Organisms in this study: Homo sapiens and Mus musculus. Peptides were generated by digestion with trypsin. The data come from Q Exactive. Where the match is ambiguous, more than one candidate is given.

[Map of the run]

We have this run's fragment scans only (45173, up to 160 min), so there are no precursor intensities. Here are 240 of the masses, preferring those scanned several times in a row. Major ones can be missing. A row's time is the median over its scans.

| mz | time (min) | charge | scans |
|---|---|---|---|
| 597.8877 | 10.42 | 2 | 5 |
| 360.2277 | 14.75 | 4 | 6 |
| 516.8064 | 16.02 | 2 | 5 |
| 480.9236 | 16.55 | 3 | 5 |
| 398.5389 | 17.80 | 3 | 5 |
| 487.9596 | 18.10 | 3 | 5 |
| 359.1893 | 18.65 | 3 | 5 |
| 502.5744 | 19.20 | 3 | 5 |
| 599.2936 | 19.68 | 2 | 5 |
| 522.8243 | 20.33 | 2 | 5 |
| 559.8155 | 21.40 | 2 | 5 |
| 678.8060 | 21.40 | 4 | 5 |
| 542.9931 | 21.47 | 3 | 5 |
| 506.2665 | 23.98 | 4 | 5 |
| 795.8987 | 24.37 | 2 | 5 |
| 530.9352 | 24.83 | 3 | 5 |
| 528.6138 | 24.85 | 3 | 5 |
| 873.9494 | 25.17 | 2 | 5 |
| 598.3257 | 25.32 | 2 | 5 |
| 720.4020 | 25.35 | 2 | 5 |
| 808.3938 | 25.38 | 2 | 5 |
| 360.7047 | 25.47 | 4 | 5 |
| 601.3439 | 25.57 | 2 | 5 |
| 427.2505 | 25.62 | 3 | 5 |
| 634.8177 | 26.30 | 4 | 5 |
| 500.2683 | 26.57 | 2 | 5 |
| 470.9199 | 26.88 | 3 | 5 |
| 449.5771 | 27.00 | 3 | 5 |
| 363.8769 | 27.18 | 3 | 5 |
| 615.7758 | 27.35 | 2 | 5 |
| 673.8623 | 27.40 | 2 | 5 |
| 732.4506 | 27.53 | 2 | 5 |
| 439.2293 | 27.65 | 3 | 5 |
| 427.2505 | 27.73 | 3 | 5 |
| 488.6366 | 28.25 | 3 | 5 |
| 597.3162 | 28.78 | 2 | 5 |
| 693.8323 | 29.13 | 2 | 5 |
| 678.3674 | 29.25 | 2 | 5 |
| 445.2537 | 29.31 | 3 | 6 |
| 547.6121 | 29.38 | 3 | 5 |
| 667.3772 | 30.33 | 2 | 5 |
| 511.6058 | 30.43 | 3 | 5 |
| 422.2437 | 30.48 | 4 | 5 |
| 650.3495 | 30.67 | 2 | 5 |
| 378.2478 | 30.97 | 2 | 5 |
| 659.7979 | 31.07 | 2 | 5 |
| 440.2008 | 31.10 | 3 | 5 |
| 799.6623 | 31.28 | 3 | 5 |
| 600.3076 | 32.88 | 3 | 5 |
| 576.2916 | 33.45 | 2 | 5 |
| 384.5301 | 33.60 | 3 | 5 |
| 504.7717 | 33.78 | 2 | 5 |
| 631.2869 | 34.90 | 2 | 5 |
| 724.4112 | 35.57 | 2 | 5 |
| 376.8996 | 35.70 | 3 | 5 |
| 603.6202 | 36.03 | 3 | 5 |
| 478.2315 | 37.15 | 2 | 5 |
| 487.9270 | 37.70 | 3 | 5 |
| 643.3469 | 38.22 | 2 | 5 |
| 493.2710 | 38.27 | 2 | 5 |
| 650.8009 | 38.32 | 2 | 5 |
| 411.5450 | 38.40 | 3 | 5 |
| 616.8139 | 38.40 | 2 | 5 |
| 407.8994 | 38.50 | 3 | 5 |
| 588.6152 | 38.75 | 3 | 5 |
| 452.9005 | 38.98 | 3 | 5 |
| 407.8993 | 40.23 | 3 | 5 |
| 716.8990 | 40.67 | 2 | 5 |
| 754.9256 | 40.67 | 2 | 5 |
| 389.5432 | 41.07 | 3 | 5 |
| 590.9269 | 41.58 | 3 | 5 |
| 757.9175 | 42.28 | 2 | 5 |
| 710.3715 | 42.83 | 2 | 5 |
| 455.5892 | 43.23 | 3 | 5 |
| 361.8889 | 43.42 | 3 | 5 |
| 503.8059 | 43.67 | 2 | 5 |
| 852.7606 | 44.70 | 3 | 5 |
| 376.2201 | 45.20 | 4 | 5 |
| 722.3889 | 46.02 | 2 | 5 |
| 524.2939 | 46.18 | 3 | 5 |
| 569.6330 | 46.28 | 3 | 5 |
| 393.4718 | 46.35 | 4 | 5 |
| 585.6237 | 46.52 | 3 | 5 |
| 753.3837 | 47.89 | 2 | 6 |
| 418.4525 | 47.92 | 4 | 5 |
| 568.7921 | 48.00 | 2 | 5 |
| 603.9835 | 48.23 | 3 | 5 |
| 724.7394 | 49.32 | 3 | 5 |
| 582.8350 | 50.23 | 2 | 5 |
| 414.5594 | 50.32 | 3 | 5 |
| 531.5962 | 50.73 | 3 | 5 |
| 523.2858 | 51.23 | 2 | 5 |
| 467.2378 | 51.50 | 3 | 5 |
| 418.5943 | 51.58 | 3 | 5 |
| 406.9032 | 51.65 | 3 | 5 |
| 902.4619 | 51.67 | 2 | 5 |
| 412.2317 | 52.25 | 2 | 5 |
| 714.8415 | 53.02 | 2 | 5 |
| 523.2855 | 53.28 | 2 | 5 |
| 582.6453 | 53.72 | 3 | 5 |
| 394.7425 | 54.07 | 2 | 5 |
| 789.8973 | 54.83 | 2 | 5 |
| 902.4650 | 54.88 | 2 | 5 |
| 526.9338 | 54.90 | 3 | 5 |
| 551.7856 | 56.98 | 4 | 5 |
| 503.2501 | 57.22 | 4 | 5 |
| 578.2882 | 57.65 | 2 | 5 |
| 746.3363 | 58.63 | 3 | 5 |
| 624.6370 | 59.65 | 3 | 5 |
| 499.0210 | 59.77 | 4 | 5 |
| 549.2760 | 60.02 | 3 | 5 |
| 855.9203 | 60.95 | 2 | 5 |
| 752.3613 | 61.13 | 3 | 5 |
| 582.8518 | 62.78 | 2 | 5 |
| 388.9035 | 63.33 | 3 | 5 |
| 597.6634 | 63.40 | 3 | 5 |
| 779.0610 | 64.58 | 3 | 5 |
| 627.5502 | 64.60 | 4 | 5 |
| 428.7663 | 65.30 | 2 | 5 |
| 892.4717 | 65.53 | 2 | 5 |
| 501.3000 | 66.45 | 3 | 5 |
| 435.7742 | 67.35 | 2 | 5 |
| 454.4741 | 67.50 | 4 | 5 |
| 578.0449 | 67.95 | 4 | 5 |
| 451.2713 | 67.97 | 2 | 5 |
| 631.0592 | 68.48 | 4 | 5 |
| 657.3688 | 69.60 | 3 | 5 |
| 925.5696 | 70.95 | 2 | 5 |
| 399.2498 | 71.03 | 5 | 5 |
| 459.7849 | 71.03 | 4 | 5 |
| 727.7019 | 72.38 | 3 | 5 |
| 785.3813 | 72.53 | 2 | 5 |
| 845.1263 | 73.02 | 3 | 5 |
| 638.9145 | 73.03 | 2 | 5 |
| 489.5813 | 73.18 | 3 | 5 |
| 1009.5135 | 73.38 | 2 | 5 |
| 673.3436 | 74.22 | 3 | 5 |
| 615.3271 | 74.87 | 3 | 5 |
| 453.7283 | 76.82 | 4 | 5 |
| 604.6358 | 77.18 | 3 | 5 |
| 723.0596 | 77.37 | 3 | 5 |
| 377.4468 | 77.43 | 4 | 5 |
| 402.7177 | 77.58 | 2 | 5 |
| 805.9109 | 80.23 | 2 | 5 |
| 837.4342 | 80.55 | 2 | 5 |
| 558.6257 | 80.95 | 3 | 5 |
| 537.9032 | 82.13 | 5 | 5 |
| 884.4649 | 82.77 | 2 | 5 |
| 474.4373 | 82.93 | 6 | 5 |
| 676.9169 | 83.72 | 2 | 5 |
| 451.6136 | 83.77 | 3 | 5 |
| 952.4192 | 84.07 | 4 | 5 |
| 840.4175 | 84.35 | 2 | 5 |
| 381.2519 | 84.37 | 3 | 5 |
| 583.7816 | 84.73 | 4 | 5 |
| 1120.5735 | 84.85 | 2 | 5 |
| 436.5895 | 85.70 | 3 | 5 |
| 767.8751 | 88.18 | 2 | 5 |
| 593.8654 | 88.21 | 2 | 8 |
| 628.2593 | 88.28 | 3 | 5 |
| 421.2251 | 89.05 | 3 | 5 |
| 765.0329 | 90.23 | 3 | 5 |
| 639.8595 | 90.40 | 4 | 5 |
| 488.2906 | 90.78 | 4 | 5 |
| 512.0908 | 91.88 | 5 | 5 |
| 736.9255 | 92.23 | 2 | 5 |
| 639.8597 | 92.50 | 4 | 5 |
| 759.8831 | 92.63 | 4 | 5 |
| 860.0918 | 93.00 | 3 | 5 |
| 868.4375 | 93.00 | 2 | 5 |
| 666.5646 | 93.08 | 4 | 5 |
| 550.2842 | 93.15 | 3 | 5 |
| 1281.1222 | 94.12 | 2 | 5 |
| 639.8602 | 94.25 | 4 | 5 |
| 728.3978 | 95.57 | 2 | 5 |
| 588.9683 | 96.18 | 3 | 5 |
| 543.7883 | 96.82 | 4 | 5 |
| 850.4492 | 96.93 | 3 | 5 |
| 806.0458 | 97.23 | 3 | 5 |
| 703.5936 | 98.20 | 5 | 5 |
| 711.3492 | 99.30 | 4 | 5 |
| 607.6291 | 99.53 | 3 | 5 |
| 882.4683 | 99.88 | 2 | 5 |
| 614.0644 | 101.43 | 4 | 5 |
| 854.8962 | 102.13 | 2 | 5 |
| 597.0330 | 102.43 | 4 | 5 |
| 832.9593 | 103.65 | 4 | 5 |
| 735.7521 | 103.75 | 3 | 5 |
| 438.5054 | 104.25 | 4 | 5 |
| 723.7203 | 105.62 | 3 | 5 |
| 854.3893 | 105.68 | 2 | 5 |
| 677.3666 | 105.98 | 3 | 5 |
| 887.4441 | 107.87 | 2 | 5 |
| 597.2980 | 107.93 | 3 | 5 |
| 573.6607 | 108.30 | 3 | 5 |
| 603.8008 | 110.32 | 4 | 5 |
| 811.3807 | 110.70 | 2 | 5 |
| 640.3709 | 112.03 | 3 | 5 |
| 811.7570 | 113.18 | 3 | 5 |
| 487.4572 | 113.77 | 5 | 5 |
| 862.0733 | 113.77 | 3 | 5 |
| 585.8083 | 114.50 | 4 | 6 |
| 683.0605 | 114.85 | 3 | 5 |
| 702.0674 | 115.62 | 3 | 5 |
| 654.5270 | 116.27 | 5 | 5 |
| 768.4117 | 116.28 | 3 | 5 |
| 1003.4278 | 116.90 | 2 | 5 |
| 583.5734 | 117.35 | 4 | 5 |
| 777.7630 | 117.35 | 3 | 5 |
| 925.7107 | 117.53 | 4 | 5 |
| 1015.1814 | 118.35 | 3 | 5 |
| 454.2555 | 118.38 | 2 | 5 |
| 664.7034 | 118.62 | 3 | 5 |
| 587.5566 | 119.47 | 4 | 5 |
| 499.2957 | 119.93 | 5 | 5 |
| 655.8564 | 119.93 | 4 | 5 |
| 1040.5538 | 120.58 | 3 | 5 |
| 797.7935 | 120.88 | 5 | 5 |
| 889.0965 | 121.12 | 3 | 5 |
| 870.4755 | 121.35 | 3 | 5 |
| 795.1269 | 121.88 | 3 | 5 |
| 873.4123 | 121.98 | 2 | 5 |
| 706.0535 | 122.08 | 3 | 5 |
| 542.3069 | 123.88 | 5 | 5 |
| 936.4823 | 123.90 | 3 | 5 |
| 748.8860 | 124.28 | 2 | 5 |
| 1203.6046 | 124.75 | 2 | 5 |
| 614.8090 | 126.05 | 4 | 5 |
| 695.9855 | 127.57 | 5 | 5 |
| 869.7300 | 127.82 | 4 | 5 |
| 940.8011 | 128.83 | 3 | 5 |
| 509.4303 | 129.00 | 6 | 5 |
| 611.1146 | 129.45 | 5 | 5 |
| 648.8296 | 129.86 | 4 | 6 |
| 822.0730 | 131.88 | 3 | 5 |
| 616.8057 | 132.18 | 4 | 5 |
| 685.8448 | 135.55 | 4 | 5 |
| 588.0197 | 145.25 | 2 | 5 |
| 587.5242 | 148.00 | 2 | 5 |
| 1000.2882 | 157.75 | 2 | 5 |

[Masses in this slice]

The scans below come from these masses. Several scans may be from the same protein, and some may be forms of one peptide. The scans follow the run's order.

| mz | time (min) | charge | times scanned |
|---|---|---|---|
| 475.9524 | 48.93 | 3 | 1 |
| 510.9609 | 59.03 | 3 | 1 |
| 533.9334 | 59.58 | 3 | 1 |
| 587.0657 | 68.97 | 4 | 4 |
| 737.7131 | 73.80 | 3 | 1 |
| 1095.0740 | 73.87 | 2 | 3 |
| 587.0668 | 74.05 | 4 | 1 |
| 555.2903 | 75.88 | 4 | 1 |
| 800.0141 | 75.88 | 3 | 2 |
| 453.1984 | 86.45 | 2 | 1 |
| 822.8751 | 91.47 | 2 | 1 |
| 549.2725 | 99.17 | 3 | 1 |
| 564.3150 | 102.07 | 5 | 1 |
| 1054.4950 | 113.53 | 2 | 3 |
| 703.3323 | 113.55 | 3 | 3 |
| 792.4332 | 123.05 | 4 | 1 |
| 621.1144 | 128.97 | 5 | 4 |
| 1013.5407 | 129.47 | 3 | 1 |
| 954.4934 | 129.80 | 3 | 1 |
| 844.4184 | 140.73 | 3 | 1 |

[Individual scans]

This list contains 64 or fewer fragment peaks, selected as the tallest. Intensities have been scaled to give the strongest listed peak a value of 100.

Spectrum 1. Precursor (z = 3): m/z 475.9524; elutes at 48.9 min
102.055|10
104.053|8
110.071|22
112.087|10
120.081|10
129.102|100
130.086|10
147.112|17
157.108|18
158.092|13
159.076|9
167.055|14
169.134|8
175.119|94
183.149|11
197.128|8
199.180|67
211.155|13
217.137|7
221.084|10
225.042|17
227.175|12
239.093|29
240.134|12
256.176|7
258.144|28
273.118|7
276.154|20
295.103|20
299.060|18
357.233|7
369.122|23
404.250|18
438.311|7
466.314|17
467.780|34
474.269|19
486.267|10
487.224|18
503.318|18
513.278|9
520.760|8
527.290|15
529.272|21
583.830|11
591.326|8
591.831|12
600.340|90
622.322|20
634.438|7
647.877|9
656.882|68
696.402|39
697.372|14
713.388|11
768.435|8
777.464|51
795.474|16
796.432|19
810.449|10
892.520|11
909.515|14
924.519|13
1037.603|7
Assigned peaks:
m/z 147.112: y1
m/z 276.154: y2
m/z 404.250: y3
m/z 503.318: y4
m/z 357.233: y6 2+
m/z 600.340: y10 2+
m/z 656.882: y11 2+
m/z 227.175: b2
m/z 713.388: b6
m/z 810.449: b7
m/z 129.102: y1-H2O
m/z 130.086: y1-NH3
m/z 258.144: y2-H2O
m/z 591.831: y10-NH3 2+
m/z 647.877: y11-H2O 2+
m/z 199.180: a2
m/z 487.224: int(NTRD)
m/z 102.055: imm(E)
m/z 112.087: imm(R-NH3)
Best hit: ILNTRDPIVKEK
Estimated probability: 99%
Source protein: Armadillo repeat-containing X-linked protein 3 (ARMCX3, Q9UH62)
Probably mixed in: RVPIPVDR/2 at m/z 476.29, with y1 175.119, b2 256.176, b4 466.314, y4 486.267, y6 696.402, b7 777.464, y7 795.474

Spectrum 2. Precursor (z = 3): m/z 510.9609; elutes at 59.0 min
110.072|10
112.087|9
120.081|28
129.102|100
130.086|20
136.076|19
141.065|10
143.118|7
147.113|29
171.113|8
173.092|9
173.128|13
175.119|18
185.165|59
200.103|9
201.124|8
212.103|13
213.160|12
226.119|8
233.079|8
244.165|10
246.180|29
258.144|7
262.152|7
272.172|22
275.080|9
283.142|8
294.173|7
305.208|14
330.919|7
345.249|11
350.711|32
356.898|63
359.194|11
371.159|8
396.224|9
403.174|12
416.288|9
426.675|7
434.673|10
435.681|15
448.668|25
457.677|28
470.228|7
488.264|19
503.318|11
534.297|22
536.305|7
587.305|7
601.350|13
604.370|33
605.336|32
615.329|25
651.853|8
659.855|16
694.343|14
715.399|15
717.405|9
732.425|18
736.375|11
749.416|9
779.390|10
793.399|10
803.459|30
Assigned peaks:
m/z 147.113: y1
m/z 246.180: y2
m/z 345.249: y3
m/z 173.128: y3 2+
m/z 416.288: y4
m/z 503.318: y5
m/z 604.370: y6
m/z 732.425: y7
m/z 803.459: y8
m/z 659.855: y12 2+
m/z 213.160: b2
m/z 615.329: b5
m/z 129.102: y1-H2O
m/z 130.086: y1-NH3
m/z 294.173: y6-NH3 2+
m/z 715.399: y7-NH3
m/z 587.305: y11-NH3 2+
m/z 185.165: a2
m/z 258.144: int(SAV)
m/z 359.194: int(TSAV)
m/z 403.174: int(KNC[Carbamidomethyl])
Best hit: VIKNC[Carbamidomethyl]IAQTSAVVK
Estimated probability: 99%
Source protein: Protein MIX23 (MIX23, Q4VC31)

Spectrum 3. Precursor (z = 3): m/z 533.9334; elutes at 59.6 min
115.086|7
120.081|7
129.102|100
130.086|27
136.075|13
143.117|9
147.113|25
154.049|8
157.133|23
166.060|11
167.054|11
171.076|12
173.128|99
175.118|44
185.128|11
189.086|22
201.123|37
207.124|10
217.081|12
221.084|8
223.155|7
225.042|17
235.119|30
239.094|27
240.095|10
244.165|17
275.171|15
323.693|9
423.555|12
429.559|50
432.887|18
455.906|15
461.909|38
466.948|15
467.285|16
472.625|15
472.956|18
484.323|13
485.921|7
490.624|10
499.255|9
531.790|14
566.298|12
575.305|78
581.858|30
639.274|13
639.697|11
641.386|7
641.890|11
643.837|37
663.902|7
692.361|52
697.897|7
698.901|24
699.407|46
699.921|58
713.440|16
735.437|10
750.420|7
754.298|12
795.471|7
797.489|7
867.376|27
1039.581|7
Assigned peaks:
m/z 175.118: y1
m/z 323.693: y5 2+
m/z 531.790: y9 2+
m/z 575.305: y10 2+
m/z 643.837: y11 2+
m/z 429.559: y11 3+
m/z 692.361: y12 2+
m/z 461.909: y12 3+
m/z 217.081: b2
m/z 566.298: y10-H2O 2+
m/z 189.086: a2
Best hit: SEPHSLSSEALMRR
Estimated probability: 90%
Source protein: Diablo IAP-binding mitochondrial protein (DIABLO, Q9NR28)

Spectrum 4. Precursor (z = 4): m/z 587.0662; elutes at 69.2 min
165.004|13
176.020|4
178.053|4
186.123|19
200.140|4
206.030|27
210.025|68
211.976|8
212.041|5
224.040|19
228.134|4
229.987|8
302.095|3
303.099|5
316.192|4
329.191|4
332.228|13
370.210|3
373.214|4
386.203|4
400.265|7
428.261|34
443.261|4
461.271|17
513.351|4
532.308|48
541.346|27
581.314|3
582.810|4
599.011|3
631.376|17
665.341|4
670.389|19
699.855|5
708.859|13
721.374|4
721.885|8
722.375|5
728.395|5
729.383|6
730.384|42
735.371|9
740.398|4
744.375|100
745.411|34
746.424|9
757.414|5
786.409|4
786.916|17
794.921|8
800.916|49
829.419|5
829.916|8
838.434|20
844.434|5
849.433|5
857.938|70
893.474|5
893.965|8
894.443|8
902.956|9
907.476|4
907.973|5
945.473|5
Assigned peaks:
m/z 332.228: y3
m/z 461.271: y4
m/z 532.308: y5
m/z 631.376: y6
m/z 316.192: y6 2+
m/z 373.214: y7 2+
m/z 794.921: y15 2+
m/z 838.434: y16 2+
m/z 902.956: y17 2+
m/z 329.191: b3
m/z 428.261: b4
m/z 541.346: b5
m/z 670.389: b6
m/z 757.414: b7
m/z 665.341: b12 2+
m/z 708.859: b13 2+
m/z 744.375: b14 2+
m/z 800.916: b15 2+
m/z 857.938: b16 2+
m/z 907.476: b17 2+
m/z 443.261: y4-H2O
m/z 728.395: y7-NH3
m/z 721.885: y14-NH3 2+
m/z 786.409: y15-NH3 2+
m/z 829.916: y16-NH3 2+
m/z 894.443: y17-NH3 2+
m/z 740.398: b7-NH3
m/z 370.210: b7-H2O 2+
m/z 699.855: b13-H2O 2+
m/z 735.371: b14-H2O 2+
m/z 849.433: b16-NH3 2+
m/z 400.265: a4
m/z 513.351: a5
m/z 582.810: prec-NH3 4+
m/z 186.123: int(GK)
m/z 200.140: int(IN-CO)
m/z 228.134: int(IN)
m/z 386.203: int(SAIN)
m/z 907.973: b17 2+ M+1
Best hit: RATVLESEGTRESAINVAEGKK
Estimated probability: 99%
Source protein: Stomatin-like protein 2, mitochondrial (STOML2, Q9UJZ1)

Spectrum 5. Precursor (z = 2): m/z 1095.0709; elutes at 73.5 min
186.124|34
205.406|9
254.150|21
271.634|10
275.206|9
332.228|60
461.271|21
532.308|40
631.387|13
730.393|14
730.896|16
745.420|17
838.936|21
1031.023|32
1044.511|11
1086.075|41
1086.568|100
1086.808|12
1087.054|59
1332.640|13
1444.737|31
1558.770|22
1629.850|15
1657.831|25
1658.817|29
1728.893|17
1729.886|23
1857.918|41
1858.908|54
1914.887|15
Relative to scan 4, the neutral mass is about 156.11 Da lighter. The peaks in common include that scan's y3, y4, y5 and y6.
Assigned peaks:
m/z 275.206: y2
m/z 332.228: y3
m/z 461.271: y4
m/z 532.308: y5
m/z 631.387: y6
m/z 745.420: y7
m/z 730.393: y14 2+
m/z 1444.737: b14
m/z 1558.770: b15
m/z 1657.831: b16
m/z 1728.893: b17
m/z 1857.918: b18
m/z 1658.817: y16-NH3
m/z 254.150: b3-H2O
m/z 1629.850: a16
m/z 1086.075: prec-H2O 2+
m/z 1086.568: prec-NH3 2+
m/z 186.124: int(GK)
m/z 730.896: y14 2+ M+1
m/z 1729.886: b17 M+1
m/z 1858.908: b18 M+1
Best hit: ATVLESEGTRESAINVAEGKK
Estimated probability: 90%
Source protein: Stomatin-like protein 2, mitochondrial (STOML2, Q9UJZ1)

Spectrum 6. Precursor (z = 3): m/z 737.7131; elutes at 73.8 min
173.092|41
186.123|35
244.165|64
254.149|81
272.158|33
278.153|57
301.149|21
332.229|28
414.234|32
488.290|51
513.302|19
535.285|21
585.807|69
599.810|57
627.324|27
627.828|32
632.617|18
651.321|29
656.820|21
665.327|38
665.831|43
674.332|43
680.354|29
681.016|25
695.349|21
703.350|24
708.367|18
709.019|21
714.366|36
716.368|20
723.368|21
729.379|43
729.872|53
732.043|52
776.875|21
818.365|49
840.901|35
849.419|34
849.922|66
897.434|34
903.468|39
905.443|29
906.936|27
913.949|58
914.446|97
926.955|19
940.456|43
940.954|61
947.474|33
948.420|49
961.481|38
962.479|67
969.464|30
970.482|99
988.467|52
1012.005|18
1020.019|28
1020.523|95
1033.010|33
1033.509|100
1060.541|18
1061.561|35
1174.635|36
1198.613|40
Assigned peaks:
m/z 332.229: y3
m/z 849.419: y16 2+
m/z 913.949: y17 2+
m/z 970.482: y18 2+
m/z 1020.019: y19 2+
m/z 680.354: y19 3+
m/z 173.092: b2
m/z 272.158: b3
m/z 940.456: b18 2+
m/z 1033.010: b20 2+
m/z 840.901: y16-NH3 2+
m/z 905.443: y17-NH3 2+
m/z 961.481: y18-H2O 2+
m/z 1061.561: y20-H2O 2+
m/z 254.149: b3-H2O
m/z 244.165: a3
m/z 732.043: prec-NH3 3+
m/z 849.922: y16 2+ M+1
m/z 914.446: y17 2+ M+1
m/z 940.954: b18 2+ M+1
Best hit: ATVLESEGTRESAINVAEGKK, carrying a sodium ion in place of a proton (+21.982 Da) at an undetermined site
Estimated probability: 40%
Could also be: anything else, probability 60%
Source protein: Stomatin-like protein 2, mitochondrial (STOML2, Q9UJZ1), if the peptide is right

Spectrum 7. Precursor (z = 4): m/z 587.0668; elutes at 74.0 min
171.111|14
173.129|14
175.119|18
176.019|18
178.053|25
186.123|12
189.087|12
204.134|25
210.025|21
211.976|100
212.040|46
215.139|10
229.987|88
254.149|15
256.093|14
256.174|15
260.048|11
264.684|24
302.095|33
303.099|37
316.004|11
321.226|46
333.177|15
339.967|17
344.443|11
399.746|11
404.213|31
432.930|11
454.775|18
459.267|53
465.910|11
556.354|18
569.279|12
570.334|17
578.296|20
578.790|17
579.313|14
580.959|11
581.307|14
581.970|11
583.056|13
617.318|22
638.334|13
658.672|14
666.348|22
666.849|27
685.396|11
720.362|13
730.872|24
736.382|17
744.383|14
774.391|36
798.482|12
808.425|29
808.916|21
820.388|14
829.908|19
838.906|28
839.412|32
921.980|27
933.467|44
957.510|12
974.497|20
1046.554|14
Assigned peaks:
m/z 204.134: y2
m/z 333.177: y3
m/z 404.213: y4
m/z 617.318: y6
m/z 666.348: y13 2+
m/z 730.872: y14 2+
m/z 774.391: y15 2+
m/z 838.906: y16 2+
m/z 556.354: b5
m/z 186.123: b5 3+
m/z 798.482: b7
m/z 399.746: b7 2+
m/z 808.425: b15 2+
m/z 921.980: b17 2+
m/z 829.908: y16-H2O 2+
m/z 578.296: b11-NH3 2+
m/z 666.849: y13 2+ M+1
m/z 839.412: y16 2+ M+1
Best hit: KRATVLESEGTRESAINVAEGK
Estimated probability: 99%
Source protein: Stomatin-like protein 2, mitochondrial (STOML2, Q9UJZ1)

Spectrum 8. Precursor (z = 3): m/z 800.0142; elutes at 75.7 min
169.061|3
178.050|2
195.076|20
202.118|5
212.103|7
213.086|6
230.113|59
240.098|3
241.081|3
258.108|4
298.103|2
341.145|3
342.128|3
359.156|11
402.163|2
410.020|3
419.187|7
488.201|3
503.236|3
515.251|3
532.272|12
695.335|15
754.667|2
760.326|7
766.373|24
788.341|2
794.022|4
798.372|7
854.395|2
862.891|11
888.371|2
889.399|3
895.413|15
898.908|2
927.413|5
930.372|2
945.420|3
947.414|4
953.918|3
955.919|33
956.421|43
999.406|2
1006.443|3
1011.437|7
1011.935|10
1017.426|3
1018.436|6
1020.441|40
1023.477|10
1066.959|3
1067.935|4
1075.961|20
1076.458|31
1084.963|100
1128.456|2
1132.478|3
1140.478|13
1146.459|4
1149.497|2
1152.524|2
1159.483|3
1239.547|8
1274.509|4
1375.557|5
Assigned peaks:
m/z 419.187: y3
m/z 532.272: y4
m/z 695.335: y5
m/z 766.373: y6
m/z 895.413: y7
m/z 1023.477: y8
m/z 1152.524: y9
m/z 1239.547: y10
m/z 798.372: y13 2+
m/z 862.891: y14 2+
m/z 927.413: y15 2+
m/z 955.919: y16 2+
m/z 1020.441: y17 2+
m/z 1084.963: y18 2+
m/z 230.113: b2
m/z 359.156: b3
m/z 488.201: b4
m/z 1159.483: b10
m/z 1375.557: b12
m/z 402.163: y3-NH3
m/z 515.251: y4-NH3
m/z 1006.443: y8-NH3
m/z 503.236: y8-H2O 2+
m/z 947.414: y16-NH3 2+
m/z 1011.437: y17-H2O 2+
m/z 1011.935: y17-NH3 2+
m/z 1075.961: y18-H2O 2+
m/z 1076.458: y18-NH3 2+
m/z 1140.478: y19-NH3 2+
m/z 212.103: b2-H2O
m/z 213.086: b2-NH3
m/z 341.145: b3-H2O
m/z 342.128: b3-NH3
m/z 202.118: a2
m/z 240.098: int(QE-H2O)
m/z 258.108: int(QE)
m/z 956.421: y16 2+ M+1
Best hit: TQEEGEERAESEQEAYLRED
Estimated probability: 99%
Source protein: Diablo IAP-binding mitochondrial protein (DIABLO, Q9NR28)

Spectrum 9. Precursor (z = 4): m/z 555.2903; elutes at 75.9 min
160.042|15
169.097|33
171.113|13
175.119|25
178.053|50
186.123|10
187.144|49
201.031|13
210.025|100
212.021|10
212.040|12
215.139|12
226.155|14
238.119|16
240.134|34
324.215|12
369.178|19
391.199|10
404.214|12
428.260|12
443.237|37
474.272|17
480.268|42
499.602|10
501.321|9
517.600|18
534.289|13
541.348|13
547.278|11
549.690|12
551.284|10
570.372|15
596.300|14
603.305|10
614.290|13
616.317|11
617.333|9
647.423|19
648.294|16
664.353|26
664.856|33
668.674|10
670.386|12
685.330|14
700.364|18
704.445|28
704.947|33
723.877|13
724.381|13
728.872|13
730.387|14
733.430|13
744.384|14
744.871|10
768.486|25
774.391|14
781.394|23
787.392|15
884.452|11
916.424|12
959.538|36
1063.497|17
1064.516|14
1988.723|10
Assigned peaks:
m/z 404.214: y4
m/z 617.333: y6
m/z 774.391: y15 2+
m/z 428.260: b4
m/z 541.348: b5
m/z 670.386: b6
m/z 744.384: b14 2+
m/z 534.289: b15 3+
m/z 186.123: y2-H2O
Best hit: RATVLESEGTRESAINVAEGK as its M+1 isotope
Estimated probability: 35%
Could also be: anything else, probability 65%
Source protein: Stomatin-like protein 2, mitochondrial (STOML2, Q9UJZ1), if the peptide is right

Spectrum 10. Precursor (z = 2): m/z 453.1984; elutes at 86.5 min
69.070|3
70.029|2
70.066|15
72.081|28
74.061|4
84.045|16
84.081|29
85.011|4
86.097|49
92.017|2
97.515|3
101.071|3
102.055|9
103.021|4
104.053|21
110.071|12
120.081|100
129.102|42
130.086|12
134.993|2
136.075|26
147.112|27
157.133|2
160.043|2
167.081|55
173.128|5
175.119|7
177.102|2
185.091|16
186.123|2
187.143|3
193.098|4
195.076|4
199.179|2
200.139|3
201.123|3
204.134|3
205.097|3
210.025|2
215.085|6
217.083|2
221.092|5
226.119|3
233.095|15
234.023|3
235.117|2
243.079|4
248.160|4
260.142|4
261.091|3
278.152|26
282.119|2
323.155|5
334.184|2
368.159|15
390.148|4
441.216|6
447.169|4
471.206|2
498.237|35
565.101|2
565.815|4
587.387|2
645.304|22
Assigned peaks:
m/z 147.112: y1
m/z 278.152: y2
m/z 441.216: y3
m/z 498.237: y4
m/z 645.304: y5
m/z 323.155: y5 2+
m/z 261.091: b2
m/z 129.102: y1-H2O
m/z 130.086: y1-NH3
m/z 260.142: y2-H2O
m/z 243.079: b2-H2O
m/z 390.148: b3-H2O
m/z 447.169: b4-H2O
m/z 102.055: a1
m/z 233.095: a2
m/z 177.102: int(FG-CO)
m/z 193.098: int(GY-CO)
m/z 205.097: int(FG)
m/z 221.092: int(GY)
m/z 368.159: int(FGY)
m/z 84.045: imm(E-H2O)
m/z 84.081: imm(K-NH3)
m/z 104.053: imm(M)
m/z 120.081: imm(F)
m/z 136.075: imm(Y)
Best hit: EMFGYMK
Estimated probability: 99%
Source protein: NADH dehydrogenase [ubiquinone] 1 subunit C2 (NDUFC2, O95298) (or a close relative)

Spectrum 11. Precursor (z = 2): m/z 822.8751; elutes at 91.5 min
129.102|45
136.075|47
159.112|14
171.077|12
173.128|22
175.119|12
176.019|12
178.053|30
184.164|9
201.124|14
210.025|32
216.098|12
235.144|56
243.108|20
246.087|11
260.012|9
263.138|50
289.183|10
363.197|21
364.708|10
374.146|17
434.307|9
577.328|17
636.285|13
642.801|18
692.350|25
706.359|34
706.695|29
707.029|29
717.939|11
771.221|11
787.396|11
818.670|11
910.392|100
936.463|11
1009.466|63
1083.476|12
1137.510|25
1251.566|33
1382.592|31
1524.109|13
Assigned peaks:
m/z 175.119: y1
m/z 363.197: y3
m/z 577.328: y5
m/z 692.350: y6
m/z 910.392: y8
m/z 1009.466: y9
m/z 1137.510: y10
m/z 1251.566: y11
m/z 1382.592: y12
m/z 263.138: b2
m/z 636.285: b5
m/z 235.144: a2
m/z 243.108: int(NQ)
m/z 246.087: int(MN)
m/z 374.146: int(MNQ)
m/z 136.075: imm(Y)
Best hit: VYMNQVCDDTITSR
Estimated probability: 99%
Source protein: Armadillo repeat-containing X-linked protein 3 (ARMCX3, Q9UH62)

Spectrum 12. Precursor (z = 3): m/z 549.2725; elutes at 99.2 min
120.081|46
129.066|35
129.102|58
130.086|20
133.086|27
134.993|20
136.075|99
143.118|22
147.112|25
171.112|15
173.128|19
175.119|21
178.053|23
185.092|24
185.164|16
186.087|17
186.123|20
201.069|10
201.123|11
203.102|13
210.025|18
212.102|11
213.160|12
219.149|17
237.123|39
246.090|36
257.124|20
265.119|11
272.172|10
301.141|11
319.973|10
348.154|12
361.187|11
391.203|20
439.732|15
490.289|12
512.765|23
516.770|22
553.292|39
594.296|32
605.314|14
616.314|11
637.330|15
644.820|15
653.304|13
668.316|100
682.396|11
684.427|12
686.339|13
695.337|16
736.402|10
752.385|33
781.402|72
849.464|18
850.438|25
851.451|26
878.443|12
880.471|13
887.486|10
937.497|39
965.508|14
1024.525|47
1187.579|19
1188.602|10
Assigned peaks:
m/z 147.112: y1
m/z 553.292: y4
m/z 668.316: y5
m/z 781.402: y6
m/z 391.203: y6 2+
m/z 880.471: y7
m/z 937.497: y8
m/z 1024.525: y9
m/z 512.765: y9 2+
m/z 1187.579: y10
m/z 594.296: y10 2+
m/z 644.820: y11 2+
m/z 695.337: y12 2+
m/z 129.066: b2
m/z 257.124: b3
m/z 129.102: y1-H2O
m/z 130.086: y1-NH3
m/z 686.339: y12-H2O 2+
m/z 185.092: int(TT-H2O)
m/z 185.164: int(VI-CO)
m/z 186.087: int(GQ)
m/z 203.102: int(TT)
m/z 213.160: int(VI)
m/z 237.123: int(TY-CO)
m/z 265.119: int(TY)
m/z 120.081: imm(F)
m/z 136.075: imm(Y)
Best hit: AGQTTYSGVIDCFRK
Estimated probability: 99%
Source protein: Electrogenic aspartate/glutamate antiporter SLC25A13, mitochondrial (SLC25A13, Q9UJS0) (or a close relative)

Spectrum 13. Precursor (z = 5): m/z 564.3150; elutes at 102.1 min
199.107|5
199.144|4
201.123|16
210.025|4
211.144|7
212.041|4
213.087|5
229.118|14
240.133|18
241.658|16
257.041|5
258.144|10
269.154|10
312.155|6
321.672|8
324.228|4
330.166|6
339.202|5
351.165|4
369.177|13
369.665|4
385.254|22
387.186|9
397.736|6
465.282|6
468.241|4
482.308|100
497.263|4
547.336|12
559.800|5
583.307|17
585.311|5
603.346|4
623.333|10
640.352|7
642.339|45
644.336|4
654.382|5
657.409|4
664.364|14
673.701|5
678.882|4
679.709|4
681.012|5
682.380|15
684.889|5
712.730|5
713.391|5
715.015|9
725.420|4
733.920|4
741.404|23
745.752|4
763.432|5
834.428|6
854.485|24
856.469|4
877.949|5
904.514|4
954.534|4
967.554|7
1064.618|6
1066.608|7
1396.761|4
Assigned peaks:
m/z 385.254: y3
m/z 482.308: y4
m/z 241.658: y4 2+
m/z 642.339: y5
m/z 321.672: y5 2+
m/z 741.404: y6
m/z 854.485: y7
m/z 1064.618: y9
m/z 954.534: y16 2+
m/z 679.709: y17 3+
m/z 712.730: y18 3+
m/z 745.752: y19 3+
m/z 258.144: b2
m/z 387.186: b3
m/z 583.307: b5
m/z 682.380: b6
m/z 585.311: b15 3+
m/z 465.282: y4-NH3
m/z 240.133: b2-H2O
m/z 369.177: b3-H2O
m/z 664.364: b6-H2O
m/z 763.432: b7-H2O
m/z 497.263: b9-H2O 2+
m/z 654.382: a6
m/z 199.144: int(VV)
m/z 201.123: int(TV)
m/z 211.144: int(PI)
m/z 229.118: int(VE)
m/z 312.155: int(VET-H2O)
m/z 324.228: int(PIL)
m/z 330.166: int(VET)
Best hit: EKEPVVVETVEEKKEPILVC[Carbamidomethyl]PPLR
Estimated probability: 99%
Source protein: Large ribosomal subunit protein mL50 (MRPL50, Q8N5N7)

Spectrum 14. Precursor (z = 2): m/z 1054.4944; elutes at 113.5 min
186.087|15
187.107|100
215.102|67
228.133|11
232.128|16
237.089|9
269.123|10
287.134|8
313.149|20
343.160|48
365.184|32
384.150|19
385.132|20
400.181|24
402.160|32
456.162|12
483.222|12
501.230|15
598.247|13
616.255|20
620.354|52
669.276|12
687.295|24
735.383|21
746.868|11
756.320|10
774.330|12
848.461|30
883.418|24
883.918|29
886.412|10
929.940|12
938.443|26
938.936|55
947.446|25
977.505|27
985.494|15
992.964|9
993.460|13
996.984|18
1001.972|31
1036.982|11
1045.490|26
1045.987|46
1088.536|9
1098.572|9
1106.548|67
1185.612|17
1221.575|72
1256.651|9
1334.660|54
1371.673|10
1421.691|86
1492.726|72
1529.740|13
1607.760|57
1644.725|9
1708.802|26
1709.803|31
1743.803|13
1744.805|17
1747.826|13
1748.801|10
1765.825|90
Assigned peaks:
m/z 237.089: y2
m/z 365.184: y3
m/z 620.354: y5
m/z 735.383: y6
m/z 848.461: y7
m/z 977.505: y8
m/z 1106.548: y9
m/z 1221.575: y10
m/z 1334.660: y11
m/z 1421.691: y12
m/z 1492.726: y13
m/z 746.868: y13 2+
m/z 1607.760: y14
m/z 1708.802: y15
m/z 1765.825: y16
m/z 883.418: y16 2+
m/z 947.446: y17 2+
m/z 996.984: y18 2+
m/z 215.102: b2
m/z 343.160: b3
m/z 400.181: b4
m/z 501.230: b5
m/z 616.255: b6
m/z 687.295: b7
m/z 774.330: b8
m/z 1644.725: b15
m/z 1743.803: b16
m/z 1001.972: b18 2+
m/z 1088.536: y9-H2O
m/z 1747.826: y16-H2O
m/z 1748.801: y16-NH3
m/z 938.443: y17-H2O 2+
m/z 938.936: y17-NH3 2+
m/z 483.222: b5-H2O
m/z 598.247: b6-H2O
m/z 669.276: b7-H2O
m/z 756.320: b8-H2O
m/z 992.964: b18-H2O 2+
m/z 993.460: b18-NH3 2+
m/z 187.107: a2
m/z 1045.490: prec-H2O 2+
m/z 1045.987: prec-NH3 2+
m/z 186.087: int(QG)
m/z 228.133: int(VQ)
m/z 269.123: int(QGT-H2O)
m/z 287.134: int(QGT)
m/z 402.160: int(QGTD)
m/z 883.918: y16 2+ M+1
m/z 1709.803: y15 M+1
m/z 1744.805: b16 M+1
Best hit: DVQGTDASLDEELDRVKMS
Estimated probability: 99%
Source protein: Stomatin-like protein 2, mitochondrial (STOML2, Q9UJZ1)

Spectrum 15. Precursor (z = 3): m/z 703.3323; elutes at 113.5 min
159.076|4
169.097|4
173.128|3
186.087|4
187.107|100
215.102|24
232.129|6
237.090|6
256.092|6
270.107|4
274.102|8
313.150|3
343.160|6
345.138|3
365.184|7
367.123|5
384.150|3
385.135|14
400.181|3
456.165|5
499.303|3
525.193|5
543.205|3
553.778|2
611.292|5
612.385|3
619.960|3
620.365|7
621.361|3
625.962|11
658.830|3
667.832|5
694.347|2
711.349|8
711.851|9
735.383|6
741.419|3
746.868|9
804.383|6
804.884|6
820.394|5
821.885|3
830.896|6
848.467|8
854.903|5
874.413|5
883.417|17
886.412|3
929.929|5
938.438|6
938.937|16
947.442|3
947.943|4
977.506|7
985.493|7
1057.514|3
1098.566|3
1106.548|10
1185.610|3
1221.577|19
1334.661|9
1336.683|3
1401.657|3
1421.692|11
The same neutral mass as scan 14, in a different charge state and at about the same time. Shared peaks include scan 14's y8, y9, y10, y11, y12, y13 2+, y16 2+ and y17 2+.
Assigned peaks:
m/z 237.090: y2
m/z 365.184: y3
m/z 735.383: y6
m/z 848.467: y7
m/z 977.506: y8
m/z 1106.548: y9
m/z 553.778: y9 2+
m/z 1221.577: y10
m/z 611.292: y10 2+
m/z 1334.661: y11
m/z 667.832: y11 2+
m/z 1421.692: y12
m/z 711.349: y12 2+
m/z 746.868: y13 2+
m/z 804.383: y14 2+
m/z 854.903: y15 2+
m/z 883.417: y16 2+
m/z 947.442: y17 2+
m/z 215.102: b2
m/z 343.160: b3
m/z 400.181: b4
m/z 658.830: y11-H2O 2+
m/z 874.413: y16-H2O 2+
m/z 938.438: y17-H2O 2+
m/z 938.937: y17-NH3 2+
m/z 187.107: a2
m/z 159.076: int(GT)
m/z 186.087: int(QG)
m/z 256.092: int(GTD-H2O)
m/z 274.102: int(GTD)
m/z 345.138: int(GTDA)
m/z 711.851: y12 2+ M+1
m/z 804.884: y14 2+ M+1
m/z 947.943: y17 2+ M+1
Best hit: DVQGTDASLDEELDRVKMS
Estimated probability: 99%
Source protein: Stomatin-like protein 2, mitochondrial (STOML2, Q9UJZ1)

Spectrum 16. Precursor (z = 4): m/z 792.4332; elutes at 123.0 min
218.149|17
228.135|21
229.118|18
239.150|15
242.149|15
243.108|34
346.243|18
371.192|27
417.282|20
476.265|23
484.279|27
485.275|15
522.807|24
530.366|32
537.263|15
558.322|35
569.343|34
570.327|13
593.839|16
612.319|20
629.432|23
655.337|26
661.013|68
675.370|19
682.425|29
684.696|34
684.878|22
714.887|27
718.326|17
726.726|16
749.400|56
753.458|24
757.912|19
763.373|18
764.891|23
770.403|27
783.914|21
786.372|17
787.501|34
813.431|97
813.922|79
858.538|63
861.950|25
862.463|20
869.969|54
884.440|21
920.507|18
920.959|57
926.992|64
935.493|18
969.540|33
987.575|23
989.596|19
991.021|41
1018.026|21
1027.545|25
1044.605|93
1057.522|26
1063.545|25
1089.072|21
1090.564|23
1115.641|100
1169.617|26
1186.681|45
Assigned peaks:
m/z 218.149: y2
m/z 346.243: y3
m/z 417.282: y4
m/z 530.366: y5
m/z 629.432: y6
m/z 787.501: y8
m/z 858.538: y9
m/z 987.575: y10
m/z 1044.605: y11
m/z 522.807: y11 2+
m/z 1115.641: y12
m/z 558.322: y12 2+
m/z 1186.681: y13
m/z 593.839: y13 2+
m/z 714.887: y15 2+
m/z 935.493: y19 2+
m/z 569.343: b5
m/z 682.425: b6
m/z 753.458: b7
m/z 969.540: b9
m/z 485.275: b9 2+
m/z 1169.617: b11
m/z 684.878: b13 2+
m/z 749.400: b14 2+
m/z 813.431: b15 2+
m/z 869.969: b16 2+
m/z 926.992: b17 2+
m/z 991.021: b18 2+
m/z 661.013: b18 3+
m/z 684.696: b19 3+
m/z 1090.564: b21 2+
m/z 770.403: b22 3+
m/z 239.150: b2-H2O
m/z 476.265: b9-H2O 2+
m/z 1018.026: b19-NH3 2+
m/z 228.135: int(IN)
m/z 242.149: int(QI)
m/z 243.108: int(NQ)
m/z 371.192: int(EQI)
Best hit: KQAQILASEAEKAEQINQAAGEASAVLAKAK
Estimated probability: 99%
Source protein: Stomatin-like protein 2, mitochondrial (STOML2, Q9UJZ1)

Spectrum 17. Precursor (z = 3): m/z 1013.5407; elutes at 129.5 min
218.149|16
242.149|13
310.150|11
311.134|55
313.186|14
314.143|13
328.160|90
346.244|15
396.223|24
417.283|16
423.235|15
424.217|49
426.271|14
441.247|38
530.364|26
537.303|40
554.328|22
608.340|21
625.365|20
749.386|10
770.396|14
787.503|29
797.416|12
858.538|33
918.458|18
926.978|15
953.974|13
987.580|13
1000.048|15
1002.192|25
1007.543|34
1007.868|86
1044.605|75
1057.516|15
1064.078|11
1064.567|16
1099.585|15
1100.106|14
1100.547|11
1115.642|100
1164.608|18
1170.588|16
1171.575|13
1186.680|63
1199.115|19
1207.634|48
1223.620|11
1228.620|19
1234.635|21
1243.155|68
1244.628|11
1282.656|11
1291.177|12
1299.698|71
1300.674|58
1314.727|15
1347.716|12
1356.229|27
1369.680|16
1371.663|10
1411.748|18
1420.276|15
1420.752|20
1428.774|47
Relative to scan 16, this peptide measures about 128.10 Da lighter. Shared peaks include scan 16's y4, y5, y8, y9, y10, y11, y12 and y13. Shifted by that mass, divided by the ion's charge: that scan's b5 to 441.247 (b4 here), b6 to 554.328 (b5 here), b7 to 625.365 (b6 here), b15 2+ to 749.386 (b14 2+ here), b18 2+ to 926.978 (b17 2+ here).
Assigned peaks:
m/z 218.149: y2
m/z 346.244: y3
m/z 417.283: y4
m/z 530.364: y5
m/z 787.503: y8
m/z 858.538: y9
m/z 987.580: y10
m/z 1044.605: y11
m/z 1115.642: y12
m/z 1186.680: y13
m/z 1314.727: y14
m/z 1428.774: y15
m/z 1064.078: y21 2+
m/z 1099.585: y22 2+
m/z 1207.634: y24 2+
m/z 1243.155: y25 2+
m/z 1299.698: y26 2+
m/z 1356.229: y27 2+
m/z 1420.276: y28 2+
m/z 328.160: b3
m/z 441.247: b4
m/z 554.328: b5
m/z 625.365: b6
m/z 1369.680: b13
m/z 749.386: b14 2+
m/z 926.978: b17 2+
m/z 1411.748: y15-NH3
m/z 1199.115: y24-NH3 2+
m/z 1234.635: y25-NH3 2+
m/z 1291.177: y26-NH3 2+
m/z 1347.716: y27-NH3 2+
m/z 310.150: b3-H2O
m/z 311.134: b3-NH3
m/z 423.235: b4-H2O
m/z 424.217: b4-NH3
m/z 537.303: b5-NH3
m/z 608.340: b6-NH3
m/z 1223.620: b12-NH3
m/z 797.416: b15-NH3 2+
m/z 918.458: b17-NH3 2+
m/z 953.974: b18-NH3 2+
m/z 1007.543: prec-H2O 3+
m/z 1007.868: prec-NH3 3+
m/z 242.149: int(QI)
m/z 313.186: int(AQI)
m/z 314.143: int(NQA)
m/z 426.271: int(AQIL)
Best hit: QAQILASEAEKAEQINQAAGEASAVLAKAK
Estimated probability: 99%
Source protein: Stomatin-like protein 2, mitochondrial (STOML2, Q9UJZ1)

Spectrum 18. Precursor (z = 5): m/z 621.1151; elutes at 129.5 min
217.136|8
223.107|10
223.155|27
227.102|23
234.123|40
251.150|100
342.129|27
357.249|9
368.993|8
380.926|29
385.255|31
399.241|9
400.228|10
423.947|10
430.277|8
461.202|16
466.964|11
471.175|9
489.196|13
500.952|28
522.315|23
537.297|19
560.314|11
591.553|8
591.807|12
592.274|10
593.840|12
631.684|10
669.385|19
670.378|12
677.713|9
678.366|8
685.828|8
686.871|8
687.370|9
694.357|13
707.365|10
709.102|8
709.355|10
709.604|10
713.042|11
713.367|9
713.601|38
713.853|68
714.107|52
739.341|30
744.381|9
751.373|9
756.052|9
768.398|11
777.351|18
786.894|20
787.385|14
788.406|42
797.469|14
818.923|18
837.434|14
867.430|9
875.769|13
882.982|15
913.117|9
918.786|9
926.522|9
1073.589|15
Assigned peaks:
m/z 385.255: y3
m/z 522.315: y4
m/z 669.385: y5
m/z 797.469: y6
m/z 399.241: y6 2+
m/z 926.522: y7
m/z 1073.589: y8
m/z 537.297: y8 2+
m/z 593.840: y9 2+
m/z 686.871: y11 2+
m/z 768.398: y12 2+
m/z 818.923: y13 2+
m/z 882.982: y14 2+
m/z 631.684: y15 3+
m/z 713.042: y17 3+
m/z 756.052: y18 3+
m/z 788.406: y19 3+
m/z 837.434: y20 3+
m/z 875.769: y21 3+
m/z 918.786: y22 3+
m/z 251.150: b2
m/z 592.274: b5
m/z 739.341: b6
m/z 678.366: y11-NH3 2+
m/z 223.155: a2
m/z 227.102: int(PE)
m/z 342.129: int(PED)
m/z 471.175: int(PEED)
m/z 489.196: int(PEDF)
m/z 687.370: y11 2+ M+1
Best hit: LHPEDFPEEDKKTYGEIFEKFHPIR
Estimated probability: 99%
Source protein: NADH dehydrogenase [ubiquinone] 1 subunit C2 (NDUFC2, O95298)

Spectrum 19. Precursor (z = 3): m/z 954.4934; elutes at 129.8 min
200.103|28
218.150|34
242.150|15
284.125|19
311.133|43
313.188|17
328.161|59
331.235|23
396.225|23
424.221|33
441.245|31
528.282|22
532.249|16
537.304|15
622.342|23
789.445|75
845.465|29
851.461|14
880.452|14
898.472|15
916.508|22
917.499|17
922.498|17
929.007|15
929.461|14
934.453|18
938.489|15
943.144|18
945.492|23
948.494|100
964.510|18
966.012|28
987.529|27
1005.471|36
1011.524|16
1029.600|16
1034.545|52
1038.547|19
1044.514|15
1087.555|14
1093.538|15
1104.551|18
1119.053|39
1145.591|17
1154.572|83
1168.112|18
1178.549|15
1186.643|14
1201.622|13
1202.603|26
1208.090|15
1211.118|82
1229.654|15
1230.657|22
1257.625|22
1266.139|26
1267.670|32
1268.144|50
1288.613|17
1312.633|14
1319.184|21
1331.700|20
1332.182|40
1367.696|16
Assigned peaks:
m/z 218.150: y2
m/z 331.235: y3
m/z 845.465: y9
m/z 916.508: y10
m/z 987.529: y11
m/z 1229.654: y13
m/z 964.510: y19 2+
m/z 1119.053: y22 2+
m/z 1154.572: y23 2+
m/z 1211.118: y24 2+
m/z 1267.670: y25 2+
m/z 1331.700: y26 2+
m/z 200.103: b2
m/z 328.161: b3
m/z 441.245: b4
m/z 934.453: b9
m/z 1266.139: b25 2+
m/z 1202.603: y24-NH3 2+
m/z 311.133: b3-NH3
m/z 424.221: b4-NH3
m/z 537.304: b5-NH3
m/z 929.461: b17-NH3 2+
m/z 1093.538: b21-NH3 2+
m/z 1208.090: b24-NH3 2+
m/z 1257.625: b25-NH3 2+
m/z 948.494: prec-H2O 3+
m/z 242.150: int(QI)
m/z 313.188: int(AQI)
m/z 1230.657: y13 M+1
Best hit: QAQILASEAEKAEQINQAAGEASAVLAK, carrying a sodium ion in place of a proton (+21.982 Da) at an undetermined site
Estimated probability: 40%
Could also be: anything else, probability 60%
Source protein: Stomatin-like protein 2, mitochondrial (STOML2, Q9UJZ1), if the peptide is right

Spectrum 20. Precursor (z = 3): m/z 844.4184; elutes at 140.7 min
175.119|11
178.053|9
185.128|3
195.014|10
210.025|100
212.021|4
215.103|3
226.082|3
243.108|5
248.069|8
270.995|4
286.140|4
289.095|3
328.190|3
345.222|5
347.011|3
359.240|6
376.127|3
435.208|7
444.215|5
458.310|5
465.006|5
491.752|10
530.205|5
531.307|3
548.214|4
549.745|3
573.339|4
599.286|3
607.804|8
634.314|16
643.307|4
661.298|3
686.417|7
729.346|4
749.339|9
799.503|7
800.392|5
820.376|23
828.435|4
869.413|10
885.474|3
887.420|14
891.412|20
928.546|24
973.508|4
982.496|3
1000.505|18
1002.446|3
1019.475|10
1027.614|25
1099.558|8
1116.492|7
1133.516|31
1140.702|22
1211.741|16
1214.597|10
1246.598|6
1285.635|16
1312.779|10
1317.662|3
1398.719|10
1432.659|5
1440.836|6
Assigned peaks:
m/z 175.119: y1
m/z 345.222: y3
m/z 531.307: y4
m/z 634.314: y5
m/z 749.339: y6
m/z 820.376: y7
m/z 891.412: y8
m/z 1019.475: y9
m/z 1133.516: y10
m/z 1246.598: y11
m/z 1432.659: y13
m/z 729.346: b6
m/z 800.392: b7
m/z 887.420: b8
m/z 444.215: b8 2+
m/z 1000.505: b9
m/z 1214.597: b11
m/z 607.804: b11 2+
m/z 1285.635: b12
m/z 1398.719: b13
m/z 1002.446: y9-NH3
m/z 1116.492: y10-NH3
m/z 869.413: b8-H2O
m/z 435.208: b8-H2O 2+
m/z 982.496: b9-H2O
m/z 491.752: b9-H2O 2+
m/z 599.286: b11-NH3 2+
m/z 185.128: int(AI)
m/z 215.103: int(VD)
m/z 243.108: int(NQ)
m/z 286.140: int(VDA)
Best hit: ERESLNASIVDAINQAADCWGIR
Estimated probability: 99%
Source protein: Stomatin-like protein 2, mitochondrial (STOML2, Q9UJZ1)

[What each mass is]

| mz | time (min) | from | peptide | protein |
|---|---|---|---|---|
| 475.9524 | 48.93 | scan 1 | ILNTRDPIVKEK | ARMCX3 |
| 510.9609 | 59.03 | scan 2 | VIKNC[Carbamidomethyl]IAQTSAVVK | MIX23 |
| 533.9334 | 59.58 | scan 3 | SEPHSLSSEALMRR | DIABLO |
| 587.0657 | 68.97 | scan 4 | RATVLESEGTRESAINVAEGKK | STOML2 |
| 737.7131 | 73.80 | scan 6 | ATVLESEGTRESAINVAEGKK + a sodium ion in place of a proton (+21.982 Da) (site open) (only a guess) | STOML2, if the peptide is right |
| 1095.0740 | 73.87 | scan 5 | ATVLESEGTRESAINVAEGKK | STOML2 |
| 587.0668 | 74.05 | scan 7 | KRATVLESEGTRESAINVAEGK | STOML2 |
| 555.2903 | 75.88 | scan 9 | RATVLESEGTRESAINVAEGK as its M+1 isotope (only a guess) | STOML2, if the peptide is right |
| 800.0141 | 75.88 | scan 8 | TQEEGEERAESEQEAYLRED | DIABLO |
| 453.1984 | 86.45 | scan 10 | EMFGYMK | NDUFC2 (or a close relative) |
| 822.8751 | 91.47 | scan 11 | VYMNQVCDDTITSR | ARMCX3 |
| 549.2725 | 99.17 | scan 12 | AGQTTYSGVIDCFRK | SLC25A13 (or a close relative) |
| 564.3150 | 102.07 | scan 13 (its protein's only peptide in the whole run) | EKEPVVVETVEEKKEPILVC[Carbamidomethyl]PPLR | MRPL50 (rests on one peptide) |
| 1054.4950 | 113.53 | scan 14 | DVQGTDASLDEELDRVKMS | STOML2 |
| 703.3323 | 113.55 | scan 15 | DVQGTDASLDEELDRVKMS | STOML2 |
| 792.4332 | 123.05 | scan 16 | KQAQILASEAEKAEQINQAAGEASAVLAKAK | STOML2 |
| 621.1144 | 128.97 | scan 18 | LHPEDFPEEDKKTYGEIFEKFHPIR | NDUFC2 |
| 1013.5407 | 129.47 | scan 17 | QAQILASEAEKAEQINQAAGEASAVLAKAK | STOML2 |
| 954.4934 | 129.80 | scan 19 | QAQILASEAEKAEQINQAAGEASAVLAK plus a sodium ion in place of a proton (+21.982 Da), site not determined (only a guess) | STOML2, if the peptide is right |
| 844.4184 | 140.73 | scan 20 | ERESLNASIVDAINQAADCWGIR | STOML2 |

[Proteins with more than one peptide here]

- Scans 1 and 11: 2 peptides of Armadillo repeat-containing X-linked protein 3 (ARMCX3, Q9UH62). These scans cover residues 171-182 and 202-215 of its 379 residues.
- Scans 3 and 8: 2 peptides of Diablo IAP-binding mitochondrial protein (DIABLO, Q9NR28). These scans cover residues 63-76 and 220-239 of its 239 residues.
- Scans 4, 5, 7, 14, 15, 16, 17 and 20: 7 peptides of Stomatin-like protein 2, mitochondrial (STOML2, Q9UJZ1). These scans cover residues 149-171, 200-252 and 338-356 of its 356 residues. Scans 6, 9 and 19 may belong here too.
- Scans 10 and 18: 2 peptides of NADH dehydrogenase [ubiquinone] 1 subunit C2 (NDUFC2, O95298). These scans cover residues 88-119 of its 119 residues. 1 of the peptides could also come from a close relative.